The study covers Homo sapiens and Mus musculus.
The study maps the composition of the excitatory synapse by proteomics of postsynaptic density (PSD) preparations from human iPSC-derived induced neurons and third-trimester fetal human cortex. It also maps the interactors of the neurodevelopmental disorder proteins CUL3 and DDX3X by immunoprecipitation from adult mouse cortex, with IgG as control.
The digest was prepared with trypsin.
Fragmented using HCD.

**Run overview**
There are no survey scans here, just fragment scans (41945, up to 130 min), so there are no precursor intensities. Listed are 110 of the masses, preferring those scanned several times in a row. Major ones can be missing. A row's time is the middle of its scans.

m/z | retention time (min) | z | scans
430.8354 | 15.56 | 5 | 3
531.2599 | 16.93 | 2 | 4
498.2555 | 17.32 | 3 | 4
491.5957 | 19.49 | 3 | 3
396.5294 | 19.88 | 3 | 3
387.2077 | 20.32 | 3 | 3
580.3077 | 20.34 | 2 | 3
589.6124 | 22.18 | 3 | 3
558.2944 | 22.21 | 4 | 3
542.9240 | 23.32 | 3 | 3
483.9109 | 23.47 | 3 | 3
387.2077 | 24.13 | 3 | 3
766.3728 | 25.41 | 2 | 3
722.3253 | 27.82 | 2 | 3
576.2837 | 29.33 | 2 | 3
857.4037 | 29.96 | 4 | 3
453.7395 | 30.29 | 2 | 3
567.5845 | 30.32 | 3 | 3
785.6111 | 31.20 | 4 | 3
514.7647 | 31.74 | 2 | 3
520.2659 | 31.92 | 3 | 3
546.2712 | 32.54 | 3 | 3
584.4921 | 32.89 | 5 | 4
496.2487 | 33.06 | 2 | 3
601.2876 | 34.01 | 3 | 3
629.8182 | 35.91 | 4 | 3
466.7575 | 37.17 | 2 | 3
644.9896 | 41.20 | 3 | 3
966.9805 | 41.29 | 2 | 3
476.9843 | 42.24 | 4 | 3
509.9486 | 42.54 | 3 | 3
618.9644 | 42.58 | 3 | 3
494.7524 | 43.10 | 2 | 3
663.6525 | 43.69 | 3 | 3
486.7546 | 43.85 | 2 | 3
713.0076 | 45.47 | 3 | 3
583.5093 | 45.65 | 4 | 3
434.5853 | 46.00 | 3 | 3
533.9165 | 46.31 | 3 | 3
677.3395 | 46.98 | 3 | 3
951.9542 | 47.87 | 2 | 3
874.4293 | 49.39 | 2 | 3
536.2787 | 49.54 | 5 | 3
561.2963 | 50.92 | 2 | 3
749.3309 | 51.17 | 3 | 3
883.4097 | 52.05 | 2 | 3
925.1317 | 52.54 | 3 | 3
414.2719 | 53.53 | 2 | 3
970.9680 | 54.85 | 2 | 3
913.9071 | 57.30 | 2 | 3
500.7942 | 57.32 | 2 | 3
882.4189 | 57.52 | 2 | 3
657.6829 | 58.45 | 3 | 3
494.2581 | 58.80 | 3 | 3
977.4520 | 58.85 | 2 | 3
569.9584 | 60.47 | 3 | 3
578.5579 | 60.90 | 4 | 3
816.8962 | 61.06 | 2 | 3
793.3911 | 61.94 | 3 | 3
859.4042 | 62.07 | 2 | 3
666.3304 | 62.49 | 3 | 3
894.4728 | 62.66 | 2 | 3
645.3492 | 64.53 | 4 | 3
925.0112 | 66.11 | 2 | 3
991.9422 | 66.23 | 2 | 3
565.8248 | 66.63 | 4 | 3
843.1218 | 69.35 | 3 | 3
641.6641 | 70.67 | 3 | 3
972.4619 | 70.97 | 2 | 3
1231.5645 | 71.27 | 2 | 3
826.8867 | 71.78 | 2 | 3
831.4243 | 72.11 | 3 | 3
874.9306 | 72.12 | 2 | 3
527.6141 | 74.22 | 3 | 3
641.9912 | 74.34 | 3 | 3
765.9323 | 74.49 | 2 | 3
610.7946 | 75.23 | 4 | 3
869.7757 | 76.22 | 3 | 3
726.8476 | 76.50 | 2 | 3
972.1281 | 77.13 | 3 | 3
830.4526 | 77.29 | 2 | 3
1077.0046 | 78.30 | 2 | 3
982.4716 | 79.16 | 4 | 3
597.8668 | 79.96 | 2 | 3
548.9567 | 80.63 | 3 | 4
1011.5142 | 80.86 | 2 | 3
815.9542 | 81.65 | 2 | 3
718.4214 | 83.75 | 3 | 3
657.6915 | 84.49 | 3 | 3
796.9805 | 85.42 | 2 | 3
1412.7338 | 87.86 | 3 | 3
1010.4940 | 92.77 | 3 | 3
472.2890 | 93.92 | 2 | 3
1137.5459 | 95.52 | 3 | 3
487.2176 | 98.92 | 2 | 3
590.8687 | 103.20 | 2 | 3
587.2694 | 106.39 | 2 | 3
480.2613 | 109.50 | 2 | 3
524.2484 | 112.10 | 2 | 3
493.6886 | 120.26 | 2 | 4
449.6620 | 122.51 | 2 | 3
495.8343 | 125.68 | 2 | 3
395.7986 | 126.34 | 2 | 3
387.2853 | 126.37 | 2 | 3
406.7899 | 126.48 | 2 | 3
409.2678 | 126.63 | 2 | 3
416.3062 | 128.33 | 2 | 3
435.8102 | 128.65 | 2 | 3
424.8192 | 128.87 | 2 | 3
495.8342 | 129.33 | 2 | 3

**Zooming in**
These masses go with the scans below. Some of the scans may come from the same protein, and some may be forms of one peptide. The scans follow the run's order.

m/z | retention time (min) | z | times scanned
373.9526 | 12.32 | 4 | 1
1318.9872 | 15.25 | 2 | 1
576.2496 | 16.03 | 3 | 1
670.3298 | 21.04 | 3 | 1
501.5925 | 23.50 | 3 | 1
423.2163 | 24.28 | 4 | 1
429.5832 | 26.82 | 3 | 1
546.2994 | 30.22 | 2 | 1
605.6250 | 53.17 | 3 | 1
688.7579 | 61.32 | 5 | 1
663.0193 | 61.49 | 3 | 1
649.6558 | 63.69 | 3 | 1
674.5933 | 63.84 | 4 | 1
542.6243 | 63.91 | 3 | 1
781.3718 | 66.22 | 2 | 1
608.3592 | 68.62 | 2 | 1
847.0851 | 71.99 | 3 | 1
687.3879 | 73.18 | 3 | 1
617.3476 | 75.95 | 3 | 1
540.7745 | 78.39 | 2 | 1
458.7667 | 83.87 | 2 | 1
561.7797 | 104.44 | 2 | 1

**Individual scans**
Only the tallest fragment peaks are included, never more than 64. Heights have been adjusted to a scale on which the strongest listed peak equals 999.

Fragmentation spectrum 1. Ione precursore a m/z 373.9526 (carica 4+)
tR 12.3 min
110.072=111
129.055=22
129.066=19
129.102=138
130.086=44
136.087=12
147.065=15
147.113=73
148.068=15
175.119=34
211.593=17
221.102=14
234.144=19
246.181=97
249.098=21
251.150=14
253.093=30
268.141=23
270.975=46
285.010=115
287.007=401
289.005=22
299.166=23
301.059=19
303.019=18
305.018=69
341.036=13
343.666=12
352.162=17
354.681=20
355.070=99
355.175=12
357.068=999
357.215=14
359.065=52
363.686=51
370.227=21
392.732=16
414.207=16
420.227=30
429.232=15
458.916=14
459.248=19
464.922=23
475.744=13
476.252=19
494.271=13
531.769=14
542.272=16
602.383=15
Possible sequences:
* GQHGSSSLHIKDVK: 90%
Protein: Neural cell adhesion molecule 2 (NCAM2, O15394)
Fragment annotation:
110.072	imm. H
129.102	y1-18
130.086	y1-17
147.113	y1
246.181	y2
370.227	y6^2
602.383	y5

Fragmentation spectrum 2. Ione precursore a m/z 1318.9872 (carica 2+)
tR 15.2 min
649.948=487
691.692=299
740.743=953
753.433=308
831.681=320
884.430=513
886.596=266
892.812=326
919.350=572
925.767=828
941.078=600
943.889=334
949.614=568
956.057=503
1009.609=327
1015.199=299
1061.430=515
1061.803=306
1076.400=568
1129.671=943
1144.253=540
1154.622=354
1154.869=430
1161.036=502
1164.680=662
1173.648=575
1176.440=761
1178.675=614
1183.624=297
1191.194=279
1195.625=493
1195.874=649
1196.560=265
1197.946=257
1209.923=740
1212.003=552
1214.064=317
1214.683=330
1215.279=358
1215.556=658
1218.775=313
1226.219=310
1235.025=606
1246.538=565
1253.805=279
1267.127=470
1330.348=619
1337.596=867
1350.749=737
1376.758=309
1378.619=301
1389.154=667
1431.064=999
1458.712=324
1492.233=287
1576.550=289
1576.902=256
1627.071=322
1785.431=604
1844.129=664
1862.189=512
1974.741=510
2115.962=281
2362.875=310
Possible sequences: no confident match

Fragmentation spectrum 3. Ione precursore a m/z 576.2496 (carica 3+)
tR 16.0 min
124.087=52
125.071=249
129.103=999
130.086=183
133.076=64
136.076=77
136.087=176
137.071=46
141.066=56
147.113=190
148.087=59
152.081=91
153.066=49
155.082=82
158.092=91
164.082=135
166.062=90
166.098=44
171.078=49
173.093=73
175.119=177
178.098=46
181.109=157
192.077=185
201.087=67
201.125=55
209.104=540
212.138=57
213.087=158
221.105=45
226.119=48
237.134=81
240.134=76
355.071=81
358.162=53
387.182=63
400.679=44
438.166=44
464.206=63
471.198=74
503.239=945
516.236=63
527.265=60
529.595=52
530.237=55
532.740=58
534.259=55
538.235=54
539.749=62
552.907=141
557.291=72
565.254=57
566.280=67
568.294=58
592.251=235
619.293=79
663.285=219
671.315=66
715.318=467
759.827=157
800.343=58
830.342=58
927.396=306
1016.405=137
Possible sequences:
* AHGDGPQHPDPDPC[Carbamidomethyl]AR: 99%
Protein: Protein Aster-A (GRAMD1A, Q96CP6)
Fragment annotation:
155.082	int. GP
158.092	y1-17
175.119	y1
181.109	a2
209.104	b2
213.087	int. PD
226.119	int. PQ
358.162	y6^2
400.679	b8^2
438.166	b5
464.206	y8^2
503.239	y4
532.740	y9^2
663.285	b7
715.318	y6
759.827	y14^2
800.343	b8
830.342	y7
927.396	y8

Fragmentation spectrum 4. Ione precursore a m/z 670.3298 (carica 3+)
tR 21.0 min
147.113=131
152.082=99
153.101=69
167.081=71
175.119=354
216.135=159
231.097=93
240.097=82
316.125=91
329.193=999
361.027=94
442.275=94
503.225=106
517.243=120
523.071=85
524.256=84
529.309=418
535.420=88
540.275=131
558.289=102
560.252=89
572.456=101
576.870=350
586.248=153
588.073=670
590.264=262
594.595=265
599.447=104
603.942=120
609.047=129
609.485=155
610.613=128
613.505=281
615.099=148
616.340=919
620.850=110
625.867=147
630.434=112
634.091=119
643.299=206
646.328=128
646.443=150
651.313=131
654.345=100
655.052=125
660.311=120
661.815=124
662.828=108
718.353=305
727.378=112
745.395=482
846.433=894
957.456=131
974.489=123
Possible sequences:
* SKM[Oxidation]QQVGGNSQTESSLPGR via the M+2 peak: 99%
Protein: C-Jun-amino-terminal kinase-interacting protein 3 (MAPK8IP3, Q9UPT6)
Fragment annotation:
175.119	y1
216.135	b2
231.097	int. TE
316.125	int. GGNS
329.193	y3
442.275	y4
503.225	int. M[Oxidation]QQV
517.243	b10^2
529.309	y5
616.340	y6
718.353	b6
727.378	y7-18
745.395	y7
846.433	y8
957.456	y9-17
974.489	y9

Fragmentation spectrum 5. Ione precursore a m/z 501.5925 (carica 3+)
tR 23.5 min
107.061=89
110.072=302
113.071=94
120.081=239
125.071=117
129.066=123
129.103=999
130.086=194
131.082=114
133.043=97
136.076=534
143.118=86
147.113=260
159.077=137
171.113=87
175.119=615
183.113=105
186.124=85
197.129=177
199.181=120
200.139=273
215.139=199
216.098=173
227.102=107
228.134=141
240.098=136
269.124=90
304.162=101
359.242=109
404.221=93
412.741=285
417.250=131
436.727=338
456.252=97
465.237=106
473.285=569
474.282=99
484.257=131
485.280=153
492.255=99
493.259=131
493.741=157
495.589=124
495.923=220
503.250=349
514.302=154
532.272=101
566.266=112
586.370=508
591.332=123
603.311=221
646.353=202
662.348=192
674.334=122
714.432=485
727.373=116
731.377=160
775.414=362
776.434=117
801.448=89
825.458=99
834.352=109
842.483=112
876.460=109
Possible sequences:
* ELKTHYQADIER: 99%
Protein: Fatty acid CoA ligase Acsl3 (ACSL3, O95573)
Fragment annotation:
110.072	imm. H
136.076	imm. Y
175.119	y1
215.139	a2
304.162	y2
417.250	y3
495.589	prec-18^3
495.923	prec-17^3
532.272	y4
591.332	b5-18
603.311	y5
731.377	y6

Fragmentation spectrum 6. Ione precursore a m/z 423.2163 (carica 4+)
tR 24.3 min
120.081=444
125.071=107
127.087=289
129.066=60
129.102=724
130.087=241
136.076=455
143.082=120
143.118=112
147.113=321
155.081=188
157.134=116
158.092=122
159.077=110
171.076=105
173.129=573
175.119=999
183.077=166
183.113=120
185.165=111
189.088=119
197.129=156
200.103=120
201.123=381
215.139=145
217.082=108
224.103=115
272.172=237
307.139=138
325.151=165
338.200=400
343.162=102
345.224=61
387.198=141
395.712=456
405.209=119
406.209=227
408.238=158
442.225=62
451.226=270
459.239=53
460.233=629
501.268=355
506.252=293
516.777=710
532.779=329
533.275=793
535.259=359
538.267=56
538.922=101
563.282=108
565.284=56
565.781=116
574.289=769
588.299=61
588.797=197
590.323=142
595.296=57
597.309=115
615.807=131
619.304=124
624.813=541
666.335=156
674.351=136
Possible sequences:
* GPSTVTDLEDTKRDR: 99%
Protein: AP-2 complex subunit alpha-2 (AP2A2, O94973)
Fragment annotation:
127.087	a2
155.081	b2
158.092	y1-17
171.076	int. ST-18
173.129	int. TV-28
175.119	y1
183.113	int. TV-18
189.088	int. ST
201.123	int. TV
217.082	int. TD
224.103	b3-18
325.151	b4-18
338.200	y5^2
343.162	b4
387.198	y6-17^2
395.712	y6^2
451.226	y7-18^2
460.233	y7^2
516.777	y8^2
565.284	y9-18^2
565.781	y9-17^2
574.289	y9^2
615.807	y10-18^2
624.813	y10^2
674.351	y11^2

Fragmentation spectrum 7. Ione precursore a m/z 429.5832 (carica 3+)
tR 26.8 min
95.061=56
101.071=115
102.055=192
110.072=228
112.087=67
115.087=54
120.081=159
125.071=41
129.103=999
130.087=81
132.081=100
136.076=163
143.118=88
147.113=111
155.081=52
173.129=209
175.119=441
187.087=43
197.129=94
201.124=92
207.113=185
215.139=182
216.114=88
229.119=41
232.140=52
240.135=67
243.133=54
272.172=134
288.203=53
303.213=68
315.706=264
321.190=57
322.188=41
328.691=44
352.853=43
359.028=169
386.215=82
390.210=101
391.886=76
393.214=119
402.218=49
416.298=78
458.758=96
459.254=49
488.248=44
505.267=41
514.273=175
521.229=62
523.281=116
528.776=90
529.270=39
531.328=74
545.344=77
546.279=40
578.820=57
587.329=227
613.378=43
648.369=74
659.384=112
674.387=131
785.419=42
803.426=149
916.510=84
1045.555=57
Possible sequences:
* IKELEEELKR: 99%
Protein: C-Jun-amino-terminal kinase-interacting protein 3 (MAPK8IP3, Q9UPT6)
Fragment annotation:
102.055	imm. E
112.087	imm. R-17
175.119	y1
303.213	y2
328.691	y5-18^2
391.886	y9^3
393.214	y6-18^2
402.218	y6^2
416.298	y3
458.758	y7^2
514.273	y8-18^2
523.281	y8^2
545.344	y4
578.820	y9-17^2
587.329	y9^2
674.387	y5
785.419	y6-18
803.426	y6
916.510	y7
1045.555	y8

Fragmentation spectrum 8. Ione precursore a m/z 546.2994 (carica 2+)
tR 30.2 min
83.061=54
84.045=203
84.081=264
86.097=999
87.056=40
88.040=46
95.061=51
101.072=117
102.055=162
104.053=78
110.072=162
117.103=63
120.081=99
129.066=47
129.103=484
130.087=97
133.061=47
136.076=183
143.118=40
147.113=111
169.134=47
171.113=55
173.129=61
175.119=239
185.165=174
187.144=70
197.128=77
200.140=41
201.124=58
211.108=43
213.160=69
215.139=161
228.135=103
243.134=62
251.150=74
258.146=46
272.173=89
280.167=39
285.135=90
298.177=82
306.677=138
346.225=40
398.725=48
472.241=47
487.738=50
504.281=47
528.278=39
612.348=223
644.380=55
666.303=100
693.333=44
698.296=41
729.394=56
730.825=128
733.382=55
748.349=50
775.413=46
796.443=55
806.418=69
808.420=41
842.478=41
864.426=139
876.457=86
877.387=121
Possible sequences: unidentified

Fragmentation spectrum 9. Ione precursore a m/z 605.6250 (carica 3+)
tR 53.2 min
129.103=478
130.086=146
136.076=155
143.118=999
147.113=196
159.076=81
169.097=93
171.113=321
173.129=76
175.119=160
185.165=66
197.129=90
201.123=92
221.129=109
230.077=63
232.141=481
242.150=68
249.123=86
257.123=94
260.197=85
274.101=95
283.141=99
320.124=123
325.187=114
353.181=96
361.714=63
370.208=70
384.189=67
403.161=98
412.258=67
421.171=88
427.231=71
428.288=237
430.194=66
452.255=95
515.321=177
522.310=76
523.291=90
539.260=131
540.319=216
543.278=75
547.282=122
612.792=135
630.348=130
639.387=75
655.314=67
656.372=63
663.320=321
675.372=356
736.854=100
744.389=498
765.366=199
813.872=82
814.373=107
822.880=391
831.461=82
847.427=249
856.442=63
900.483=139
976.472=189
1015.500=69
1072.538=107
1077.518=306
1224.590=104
Possible sequences:
* AVDGFTFTEGDKSLDGR: 99%
Protein: Neural cell adhesion molecule 2 (NCAM2, O15394)
Fragment annotation:
143.118	a2
171.113	b2
173.129	int. SL-28
175.119	y1
201.123	int. SL
221.129	int. FT-28
232.141	y2
249.123	int. FT
320.124	int. DGF
421.171	int. DGFT
430.194	int. EGDK
539.260	y10^2
547.282	y5
612.792	y11^2
663.320	y12^2
675.372	y6
736.854	y13^2
765.366	y14^2
813.872	y15-18^2
814.373	y15-17^2
822.880	y15^2
847.427	y8
976.472	y9
1077.518	y10
1224.590	y11

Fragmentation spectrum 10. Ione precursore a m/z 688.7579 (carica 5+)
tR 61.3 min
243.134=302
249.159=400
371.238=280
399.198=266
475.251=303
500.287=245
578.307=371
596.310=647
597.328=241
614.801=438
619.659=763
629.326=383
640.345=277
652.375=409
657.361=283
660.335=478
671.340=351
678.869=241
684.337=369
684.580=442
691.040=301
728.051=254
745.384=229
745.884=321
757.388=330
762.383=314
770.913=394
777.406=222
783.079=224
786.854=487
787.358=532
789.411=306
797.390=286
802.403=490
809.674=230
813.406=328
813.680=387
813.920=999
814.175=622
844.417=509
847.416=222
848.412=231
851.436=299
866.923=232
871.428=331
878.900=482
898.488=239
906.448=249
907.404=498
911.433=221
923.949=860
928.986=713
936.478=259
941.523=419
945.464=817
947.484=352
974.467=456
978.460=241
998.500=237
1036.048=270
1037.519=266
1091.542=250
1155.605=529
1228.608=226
Possible sequences:
* GQGDYSKIEIFQTLPVREPSPPSIHGQPSSGK via the M+3 peak: 85%
* GQGDYSKIEIFQ[Deamidated]TLPVREPSPPSIHGQPSSGK via the M+2 peak: 5%
The 1 Da shift has two readings: isotope or deamidation.
Protein: Neural cell adhesion molecule 2 (NCAM2, O15394)
Fragment annotation under the best match:
399.198	y8^2
475.251	y5
596.310	y12^2
619.659	y18^3
657.361	y19^3
660.335	y7
691.040	y20^3
797.390	y8
928.986	y18^2
978.460	b9
1036.048	y20^2
1091.542	b10

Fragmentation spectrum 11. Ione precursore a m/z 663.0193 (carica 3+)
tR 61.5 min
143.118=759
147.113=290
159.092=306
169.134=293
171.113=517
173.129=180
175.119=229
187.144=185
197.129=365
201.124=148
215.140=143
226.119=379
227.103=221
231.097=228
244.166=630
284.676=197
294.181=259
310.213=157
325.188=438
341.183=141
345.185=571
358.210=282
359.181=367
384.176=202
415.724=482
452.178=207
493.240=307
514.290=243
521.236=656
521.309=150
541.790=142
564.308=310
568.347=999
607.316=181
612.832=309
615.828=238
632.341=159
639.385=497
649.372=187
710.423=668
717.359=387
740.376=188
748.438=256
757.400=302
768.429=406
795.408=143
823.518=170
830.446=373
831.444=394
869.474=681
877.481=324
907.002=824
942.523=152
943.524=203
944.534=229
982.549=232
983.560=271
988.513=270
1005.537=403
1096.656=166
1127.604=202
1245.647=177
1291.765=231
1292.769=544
Possible sequences:
* WKQLSNPQQEVQNIFK: 99%
Protein: AP-2 complex subunit alpha-2 (AP2A2, O94973)
Fragment annotation:
147.113	y1
159.092	imm. W
294.181	y2
325.188	y5^2
521.309	y4
607.316	y10-17^2
615.828	y10^2
632.341	y5-17
649.372	y5
740.376	b6-17
748.438	y6
757.400	b6
877.481	y7
988.513	y8-17
1005.537	y8

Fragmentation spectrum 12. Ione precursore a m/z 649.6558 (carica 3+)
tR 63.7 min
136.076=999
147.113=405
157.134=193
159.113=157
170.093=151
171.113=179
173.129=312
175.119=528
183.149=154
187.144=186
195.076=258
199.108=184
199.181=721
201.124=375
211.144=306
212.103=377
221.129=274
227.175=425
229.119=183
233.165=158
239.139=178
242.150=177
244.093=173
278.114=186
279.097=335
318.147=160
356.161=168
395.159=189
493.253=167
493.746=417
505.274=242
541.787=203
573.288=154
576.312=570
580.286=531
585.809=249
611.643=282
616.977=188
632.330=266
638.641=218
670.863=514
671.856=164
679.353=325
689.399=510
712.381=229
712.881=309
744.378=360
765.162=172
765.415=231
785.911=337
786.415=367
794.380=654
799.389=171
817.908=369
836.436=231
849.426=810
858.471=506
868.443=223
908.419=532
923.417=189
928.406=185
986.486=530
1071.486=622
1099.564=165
Possible sequences:
* NPTFM[Oxidation]GLALHC[Carbamidomethyl]IASVGSR: 99%
Protein: AP-2 complex subunit alpha-2 (AP2A2, O94973)
Fragment annotation:
175.119	y1
195.076	b2-17
212.103	b2
242.150	int. GLA
318.147	int. M[Oxidation]GL
493.746	y9^2
505.274	y5
576.312	y6
585.809	y11^2
611.643	y17^3
670.863	y13^2
689.399	y7
712.381	y14-64^2
712.881	y14-64^2 13C
744.378	y14^2
785.911	y15-64^2
786.415	y15-64^2 13C
817.908	y15^2
836.436	y16-64^2
849.426	y8
868.443	y16^2
986.486	y9
1099.564	y10

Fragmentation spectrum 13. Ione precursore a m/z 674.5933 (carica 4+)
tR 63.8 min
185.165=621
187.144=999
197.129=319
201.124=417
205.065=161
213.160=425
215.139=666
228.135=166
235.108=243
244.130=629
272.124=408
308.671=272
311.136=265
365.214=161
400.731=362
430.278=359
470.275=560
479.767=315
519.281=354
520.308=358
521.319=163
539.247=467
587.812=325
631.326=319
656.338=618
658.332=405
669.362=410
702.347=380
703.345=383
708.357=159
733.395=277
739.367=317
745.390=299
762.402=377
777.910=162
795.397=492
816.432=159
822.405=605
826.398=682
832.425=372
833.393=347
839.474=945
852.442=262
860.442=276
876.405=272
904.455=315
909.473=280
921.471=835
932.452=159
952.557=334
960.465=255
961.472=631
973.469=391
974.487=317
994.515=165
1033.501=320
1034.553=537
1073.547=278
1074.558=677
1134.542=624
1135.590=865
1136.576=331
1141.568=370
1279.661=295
Possible sequences:
* RHPQPLAASFSSPGSSLFSSLSSAM[Oxidation]K via the M+2 peak: 90%
Protein: Synapsin-3 (SYN3, O14994)
Fragment annotation:
272.124	int. SSP
308.671	b5^2
365.214	b6^2
400.731	b7^2
479.767	b9^2
519.281	b4
539.247	y5
587.812	b11-18^2
631.326	b12-18^2
708.357	b14-18^2
739.367	y7
762.402	y8-64
795.397	b16-18^2
826.398	y8
852.442	b17-17^2
909.473	y9-64
973.469	y9
1279.661	b12

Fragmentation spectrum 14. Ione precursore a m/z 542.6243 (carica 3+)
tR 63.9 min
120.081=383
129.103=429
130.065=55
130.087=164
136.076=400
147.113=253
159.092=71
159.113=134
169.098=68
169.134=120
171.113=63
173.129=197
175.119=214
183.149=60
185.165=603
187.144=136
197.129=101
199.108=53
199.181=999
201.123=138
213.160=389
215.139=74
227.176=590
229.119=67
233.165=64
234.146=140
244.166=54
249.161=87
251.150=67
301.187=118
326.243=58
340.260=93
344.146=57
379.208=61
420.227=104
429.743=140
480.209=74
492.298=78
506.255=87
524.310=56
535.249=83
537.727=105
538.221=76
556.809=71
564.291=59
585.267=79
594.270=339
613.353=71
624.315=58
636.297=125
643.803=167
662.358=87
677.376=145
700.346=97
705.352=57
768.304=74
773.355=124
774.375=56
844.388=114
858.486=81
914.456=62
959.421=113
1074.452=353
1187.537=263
Possible sequences:
* ILLVIDDAHTDWSK: 99%
Protein: Synapsin-3 (SYN3, O14994)
Fragment annotation:
129.103	y1-18
130.087	y1-17
147.113	y1
159.092	imm. W
185.165	int. LV-28
199.181	a2
201.123	int. ID-28
213.160	int. LV
227.176	b2
229.119	int. ID
234.146	y2
326.243	int. LLV
340.260	b3
344.146	int. IDD
420.227	y3
480.209	y8^2
535.249	y4
537.727	y9^2
585.267	y10-18^2
594.270	y10^2
636.297	y5
643.803	y11^2
700.346	y12^2
773.355	y6
844.388	y7
959.421	y8
1074.452	y9
1187.537	y10

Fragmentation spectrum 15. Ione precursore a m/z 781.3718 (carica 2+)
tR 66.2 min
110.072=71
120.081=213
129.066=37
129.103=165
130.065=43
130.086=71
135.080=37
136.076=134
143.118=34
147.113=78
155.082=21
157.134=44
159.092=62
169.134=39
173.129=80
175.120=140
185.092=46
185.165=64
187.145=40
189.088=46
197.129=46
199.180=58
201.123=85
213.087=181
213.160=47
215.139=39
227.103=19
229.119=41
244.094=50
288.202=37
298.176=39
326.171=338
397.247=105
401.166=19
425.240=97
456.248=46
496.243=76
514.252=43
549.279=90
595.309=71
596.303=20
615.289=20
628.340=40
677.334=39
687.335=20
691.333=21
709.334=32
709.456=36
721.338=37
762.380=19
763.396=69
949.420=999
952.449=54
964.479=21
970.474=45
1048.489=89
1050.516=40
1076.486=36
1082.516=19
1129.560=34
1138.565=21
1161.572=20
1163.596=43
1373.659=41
Possible sequences:
* TSPDLVPMGDWTSR: 99%
Protein: AP-2 complex subunit alpha-2 (AP2A2, O94973)
Fragment annotation:
159.092	imm. W
175.120	y1
189.088	b2
326.171	int. PDL
401.166	b4
425.240	int. PDLV
496.243	b5-18
514.252	b5
549.279	y4
595.309	b6-18
687.335	y12^2
721.338	y6
949.420	y8
1048.489	y9
1161.572	y10
1373.659	y12

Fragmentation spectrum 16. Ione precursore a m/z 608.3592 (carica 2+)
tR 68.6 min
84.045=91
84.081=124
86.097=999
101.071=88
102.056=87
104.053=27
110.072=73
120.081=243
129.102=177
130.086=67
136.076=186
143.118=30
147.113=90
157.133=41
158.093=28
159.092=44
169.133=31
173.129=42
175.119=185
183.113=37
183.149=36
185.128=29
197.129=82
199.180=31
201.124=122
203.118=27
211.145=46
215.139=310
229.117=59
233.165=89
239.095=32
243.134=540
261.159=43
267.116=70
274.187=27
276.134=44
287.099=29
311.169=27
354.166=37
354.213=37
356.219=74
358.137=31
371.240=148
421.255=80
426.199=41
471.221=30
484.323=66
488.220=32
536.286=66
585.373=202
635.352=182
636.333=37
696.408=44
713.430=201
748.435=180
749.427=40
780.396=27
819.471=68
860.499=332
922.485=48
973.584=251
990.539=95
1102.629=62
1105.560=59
Possible sequences:
* IEIFQTLPVR: 99%
Protein: Neural cell adhesion molecule 2 (NCAM2, O15394)
Fragment annotation:
84.045	imm. E-18
86.097	imm. L/I
101.071	imm. Q
102.056	imm. E
120.081	imm. F
158.093	y1-17
169.133	int. PV-28
175.119	y1
183.149	int. LP-28
197.129	int. PV
211.145	int. LP
215.139	a2
233.165	int. IF-28
243.134	b2
261.159	int. IF
274.187	y2
276.134	int. FQ
354.213	y3-17
356.219	b3
371.240	y3
484.323	y4
585.373	y5
696.408	y6-17
713.430	y6
860.499	y7
973.584	y8
1102.629	y9

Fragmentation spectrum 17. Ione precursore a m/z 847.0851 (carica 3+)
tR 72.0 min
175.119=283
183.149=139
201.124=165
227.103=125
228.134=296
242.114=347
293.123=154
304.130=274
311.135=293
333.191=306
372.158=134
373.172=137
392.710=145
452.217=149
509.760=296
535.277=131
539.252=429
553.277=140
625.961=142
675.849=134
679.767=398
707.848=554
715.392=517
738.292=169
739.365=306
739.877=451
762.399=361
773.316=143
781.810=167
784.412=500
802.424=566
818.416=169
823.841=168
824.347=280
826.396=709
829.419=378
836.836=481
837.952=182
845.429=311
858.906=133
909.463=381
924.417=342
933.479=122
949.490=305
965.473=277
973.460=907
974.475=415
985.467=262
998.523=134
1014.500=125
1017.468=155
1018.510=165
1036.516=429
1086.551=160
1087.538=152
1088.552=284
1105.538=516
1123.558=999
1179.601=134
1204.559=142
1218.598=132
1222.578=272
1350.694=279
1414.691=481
Possible sequences:
* HPQPLAASFSSPGSSLFSSLSSAM[Oxidation]K via the M+2 peak: 90%
Protein: Synapsin-3 (SYN3, O14994)
Fragment annotation:
201.124	int. SL
242.114	int. SPG
392.710	b8-18^2
452.217	y4
509.760	b10-18^2
539.252	y5
553.277	b11-18^2
675.849	y14-64^2
707.848	y14^2
715.392	b7
739.365	y7
762.399	y8-64
784.412	b8-18
802.424	b8
826.396	y8
909.463	y9-64
949.490	b9
973.460	y9
1018.510	b10-18
1036.516	b10
1086.551	y10
1105.538	b11-18
1123.558	b11
1350.694	y14-64
1414.691	y14

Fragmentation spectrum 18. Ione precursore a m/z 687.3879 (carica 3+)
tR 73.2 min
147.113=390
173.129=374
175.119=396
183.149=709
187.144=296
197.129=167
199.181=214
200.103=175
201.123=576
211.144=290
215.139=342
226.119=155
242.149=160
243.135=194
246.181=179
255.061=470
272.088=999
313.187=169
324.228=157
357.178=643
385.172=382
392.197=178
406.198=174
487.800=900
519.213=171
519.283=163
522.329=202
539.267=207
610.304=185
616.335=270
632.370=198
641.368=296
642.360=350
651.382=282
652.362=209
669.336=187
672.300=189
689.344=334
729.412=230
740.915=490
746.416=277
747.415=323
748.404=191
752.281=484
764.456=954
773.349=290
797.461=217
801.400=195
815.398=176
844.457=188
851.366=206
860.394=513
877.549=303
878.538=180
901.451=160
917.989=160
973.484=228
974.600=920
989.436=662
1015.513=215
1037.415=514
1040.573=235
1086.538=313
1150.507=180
Possible sequences:
* LSITKQDDGGAPILEYIVK: 65%
* ISITKQDDGGAPILEYIVK: 25%
The I/L forms fit the peaks equally well.
Protein: Neural cell adhesion molecule 2 (NCAM2, O15394)
Fragment annotation under the best match:
147.113	y1
173.129	a2
201.123	b2
226.119	int. GAP
246.181	y2
324.228	int. PIL
406.198	int. LEY
487.800	y8^2
519.283	int. ILEY
522.329	y4
616.335	int. PILEY
651.382	y5
747.415	y6-17
764.456	y6
877.549	y7
901.451	b8
974.600	y8
1015.513	b10
1086.538	b11

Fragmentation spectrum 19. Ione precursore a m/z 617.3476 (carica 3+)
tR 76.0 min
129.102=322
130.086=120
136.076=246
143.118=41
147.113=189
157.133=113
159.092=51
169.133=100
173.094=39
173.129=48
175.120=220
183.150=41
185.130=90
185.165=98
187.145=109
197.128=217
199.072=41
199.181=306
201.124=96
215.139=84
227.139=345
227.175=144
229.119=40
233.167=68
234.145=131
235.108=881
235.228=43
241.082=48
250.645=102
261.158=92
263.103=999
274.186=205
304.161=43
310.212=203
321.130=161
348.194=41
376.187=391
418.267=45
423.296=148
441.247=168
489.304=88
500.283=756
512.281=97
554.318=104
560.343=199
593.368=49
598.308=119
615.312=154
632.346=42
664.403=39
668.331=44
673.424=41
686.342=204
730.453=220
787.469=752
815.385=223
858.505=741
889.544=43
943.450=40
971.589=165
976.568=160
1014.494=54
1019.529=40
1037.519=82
Possible sequences: unidentified
Some peaks fit a peptide that may have been co-isolated: LLPVLLSTAQEADPEVR [z=3] - y1 175.120, b2 227.175, y2 274.186, b4 423.296, y4 500.283, y5 615.312, y7 815.385, y8 943.450

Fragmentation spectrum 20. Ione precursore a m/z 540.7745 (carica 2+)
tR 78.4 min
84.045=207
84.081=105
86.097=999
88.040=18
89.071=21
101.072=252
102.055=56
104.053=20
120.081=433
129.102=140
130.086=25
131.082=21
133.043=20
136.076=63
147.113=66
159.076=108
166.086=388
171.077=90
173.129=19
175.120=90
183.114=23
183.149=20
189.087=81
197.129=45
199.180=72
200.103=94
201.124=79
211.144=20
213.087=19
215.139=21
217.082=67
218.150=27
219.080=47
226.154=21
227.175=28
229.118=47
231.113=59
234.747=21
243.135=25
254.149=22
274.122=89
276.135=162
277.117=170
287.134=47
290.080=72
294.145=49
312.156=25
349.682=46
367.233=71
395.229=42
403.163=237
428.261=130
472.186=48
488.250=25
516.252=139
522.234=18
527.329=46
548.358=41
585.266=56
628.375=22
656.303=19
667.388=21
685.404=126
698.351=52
Possible sequences:
* LC[Carbamidomethyl]ELLSAQF: 99%
Protein: AP-2 complex subunit alpha-2 (AP2A2, O94973)
Fragment annotation:
84.045	imm. E-18
86.097	imm. L/I
101.072	imm. Q
102.055	imm. E
120.081	imm. F
131.082	int. SA-28
133.043	imm. C(cam)
159.076	int. SA
166.086	y1
173.129	int. LS-28
183.114	int. LS-18
199.180	int. LL-28
200.103	int. AQ
201.124	int. LS
215.139	int. EL-28
227.175	int. LL
243.135	int. EL
274.122	b2
276.135	y2-18
277.117	y2-17
287.134	int. SAQ
290.080	int. C[Carbamidomethyl]E
294.145	y2
403.163	b3
516.252	b4
698.351	b6-18

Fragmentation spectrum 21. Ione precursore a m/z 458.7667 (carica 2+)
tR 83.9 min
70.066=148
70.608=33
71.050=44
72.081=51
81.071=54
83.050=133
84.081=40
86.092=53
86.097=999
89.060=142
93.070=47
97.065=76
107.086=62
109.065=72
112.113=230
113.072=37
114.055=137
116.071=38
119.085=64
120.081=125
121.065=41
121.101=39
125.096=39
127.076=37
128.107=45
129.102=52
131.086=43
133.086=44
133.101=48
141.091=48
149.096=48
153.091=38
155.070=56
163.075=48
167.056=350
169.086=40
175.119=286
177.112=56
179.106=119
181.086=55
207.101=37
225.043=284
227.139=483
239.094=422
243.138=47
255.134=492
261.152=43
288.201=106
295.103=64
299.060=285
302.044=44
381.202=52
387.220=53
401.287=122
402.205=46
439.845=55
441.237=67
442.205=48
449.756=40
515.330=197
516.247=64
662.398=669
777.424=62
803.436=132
Possible sequences:
* [Delta:H(2)C(2)]-LDFNLIR: 85%
Protein: Bifunctional purine biosynthesis protein ATIC (ATIC, P31939)
Fragment annotation:
86.097	imm. L/I
112.113	a1
120.081	imm. F
175.119	y1
227.139	a2
255.134	b2
288.201	y2
401.287	y3
402.205	b3
449.756	prec-18^2
515.330	y4
516.247	b4
662.398	y5
777.424	y6

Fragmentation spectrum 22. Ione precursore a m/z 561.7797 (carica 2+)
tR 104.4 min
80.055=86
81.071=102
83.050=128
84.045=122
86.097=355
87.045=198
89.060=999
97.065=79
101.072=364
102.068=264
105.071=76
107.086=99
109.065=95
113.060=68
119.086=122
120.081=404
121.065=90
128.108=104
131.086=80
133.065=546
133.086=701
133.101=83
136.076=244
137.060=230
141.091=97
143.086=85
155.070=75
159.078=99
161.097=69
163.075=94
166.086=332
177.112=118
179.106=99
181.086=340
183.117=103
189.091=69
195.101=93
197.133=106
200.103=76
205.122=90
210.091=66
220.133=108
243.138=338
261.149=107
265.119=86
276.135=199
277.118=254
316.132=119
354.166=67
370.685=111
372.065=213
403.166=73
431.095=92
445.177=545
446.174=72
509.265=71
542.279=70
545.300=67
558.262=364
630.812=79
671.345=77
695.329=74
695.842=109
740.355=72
Against scan 20, this peptide measures about 42.01 Da heavier. Recurring here: scan 20's y1. Moved by the same mass: that scan's b2 to 316.132, b3 to 445.177, b4 to 558.262.
Possible sequences:
* [Acetyl]-LC[Carbamidomethyl]ELLSAQF: 90%
Protein: AP-2 complex subunit alpha-2 (AP2A2, O94973)
Fragment annotation:
84.045	imm. E-18
86.097	imm. L/I
101.072	imm. Q
120.081	imm. F
128.108	a1
166.086	y1
276.135	y2-18
277.118	y2-17
316.132	b2
403.166	int. C[Carbamidomethyl]EL
445.177	b3
558.262	b4
671.345	b5

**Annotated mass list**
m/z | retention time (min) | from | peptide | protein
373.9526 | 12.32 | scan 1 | GQHGSSSLHIKDVK | NCAM2
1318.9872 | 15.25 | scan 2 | unassigned | -
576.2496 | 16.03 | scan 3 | AHGDGPQHPDPDPC[Carbamidomethyl]AR | GRAMD1A
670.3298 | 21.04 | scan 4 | SKM[Oxidation]QQVGGNSQTESSLPGR via the M+2 peak | MAPK8IP3
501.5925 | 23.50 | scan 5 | ELKTHYQADIER | ACSL3
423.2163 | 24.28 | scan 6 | GPSTVTDLEDTKRDR | AP2A2
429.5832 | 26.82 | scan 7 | IKELEEELKR | MAPK8IP3
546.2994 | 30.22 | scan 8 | unassigned | -
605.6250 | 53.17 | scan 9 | AVDGFTFTEGDKSLDGR | NCAM2
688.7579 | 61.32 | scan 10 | GQGDYSKIEIFQTLPVREPSPPSIHGQPSSGK via the M+3 peak | NCAM2
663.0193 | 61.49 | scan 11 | WKQLSNPQQEVQNIFK | AP2A2
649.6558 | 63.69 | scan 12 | NPTFM[Oxidation]GLALHC[Carbamidomethyl]IASVGSR | AP2A2
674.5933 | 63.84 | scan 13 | RHPQPLAASFSSPGSSLFSSLSSAM[Oxidation]K via the M+2 peak | SYN3
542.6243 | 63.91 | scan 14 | ILLVIDDAHTDWSK | SYN3
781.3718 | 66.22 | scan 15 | TSPDLVPMGDWTSR | AP2A2
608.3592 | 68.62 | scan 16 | IEIFQTLPVR | NCAM2
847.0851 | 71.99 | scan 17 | HPQPLAASFSSPGSSLFSSLSSAM[Oxidation]K via the M+2 peak | SYN3
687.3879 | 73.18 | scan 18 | LSITKQDDGGAPILEYIVK (I or L uncertain) | NCAM2
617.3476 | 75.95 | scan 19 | unassigned | -
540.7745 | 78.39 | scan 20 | LC[Carbamidomethyl]ELLSAQF | AP2A2
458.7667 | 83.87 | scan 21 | [Delta:H(2)C(2)]-LDFNLIR | ATIC
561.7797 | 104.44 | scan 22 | [Acetyl]-LC[Carbamidomethyl]ELLSAQF | AP2A2

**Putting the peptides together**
- Scans 1, 9, 10, 16 and 18: 5 peptides of Neural cell adhesion molecule 2 (NCAM2, O15394). These scans cover residues 337-353, 358-371, 576-607 and 611-629 of its 837 residues.
- Scans 4 and 7: 2 peptides of C-Jun-amino-terminal kinase-interacting protein 3 (MAPK8IP3, Q9UPT6). These scans cover residues 182-200 and 476-485 of its 1336 residues.
- Scans 6, 11, 12, 15, 20 and 22: 5 peptides of AP-2 complex subunit alpha-2 (AP2A2, O94973). These scans cover residues 124-141, 178-191, 620-634, 841-856 and 931-939 of its 939 residues.
- Scans 13, 14 and 17: 3 peptides of Synapsin-3 (SYN3, O14994). These scans cover residues 43-68 and 93-106 of its 580 residues.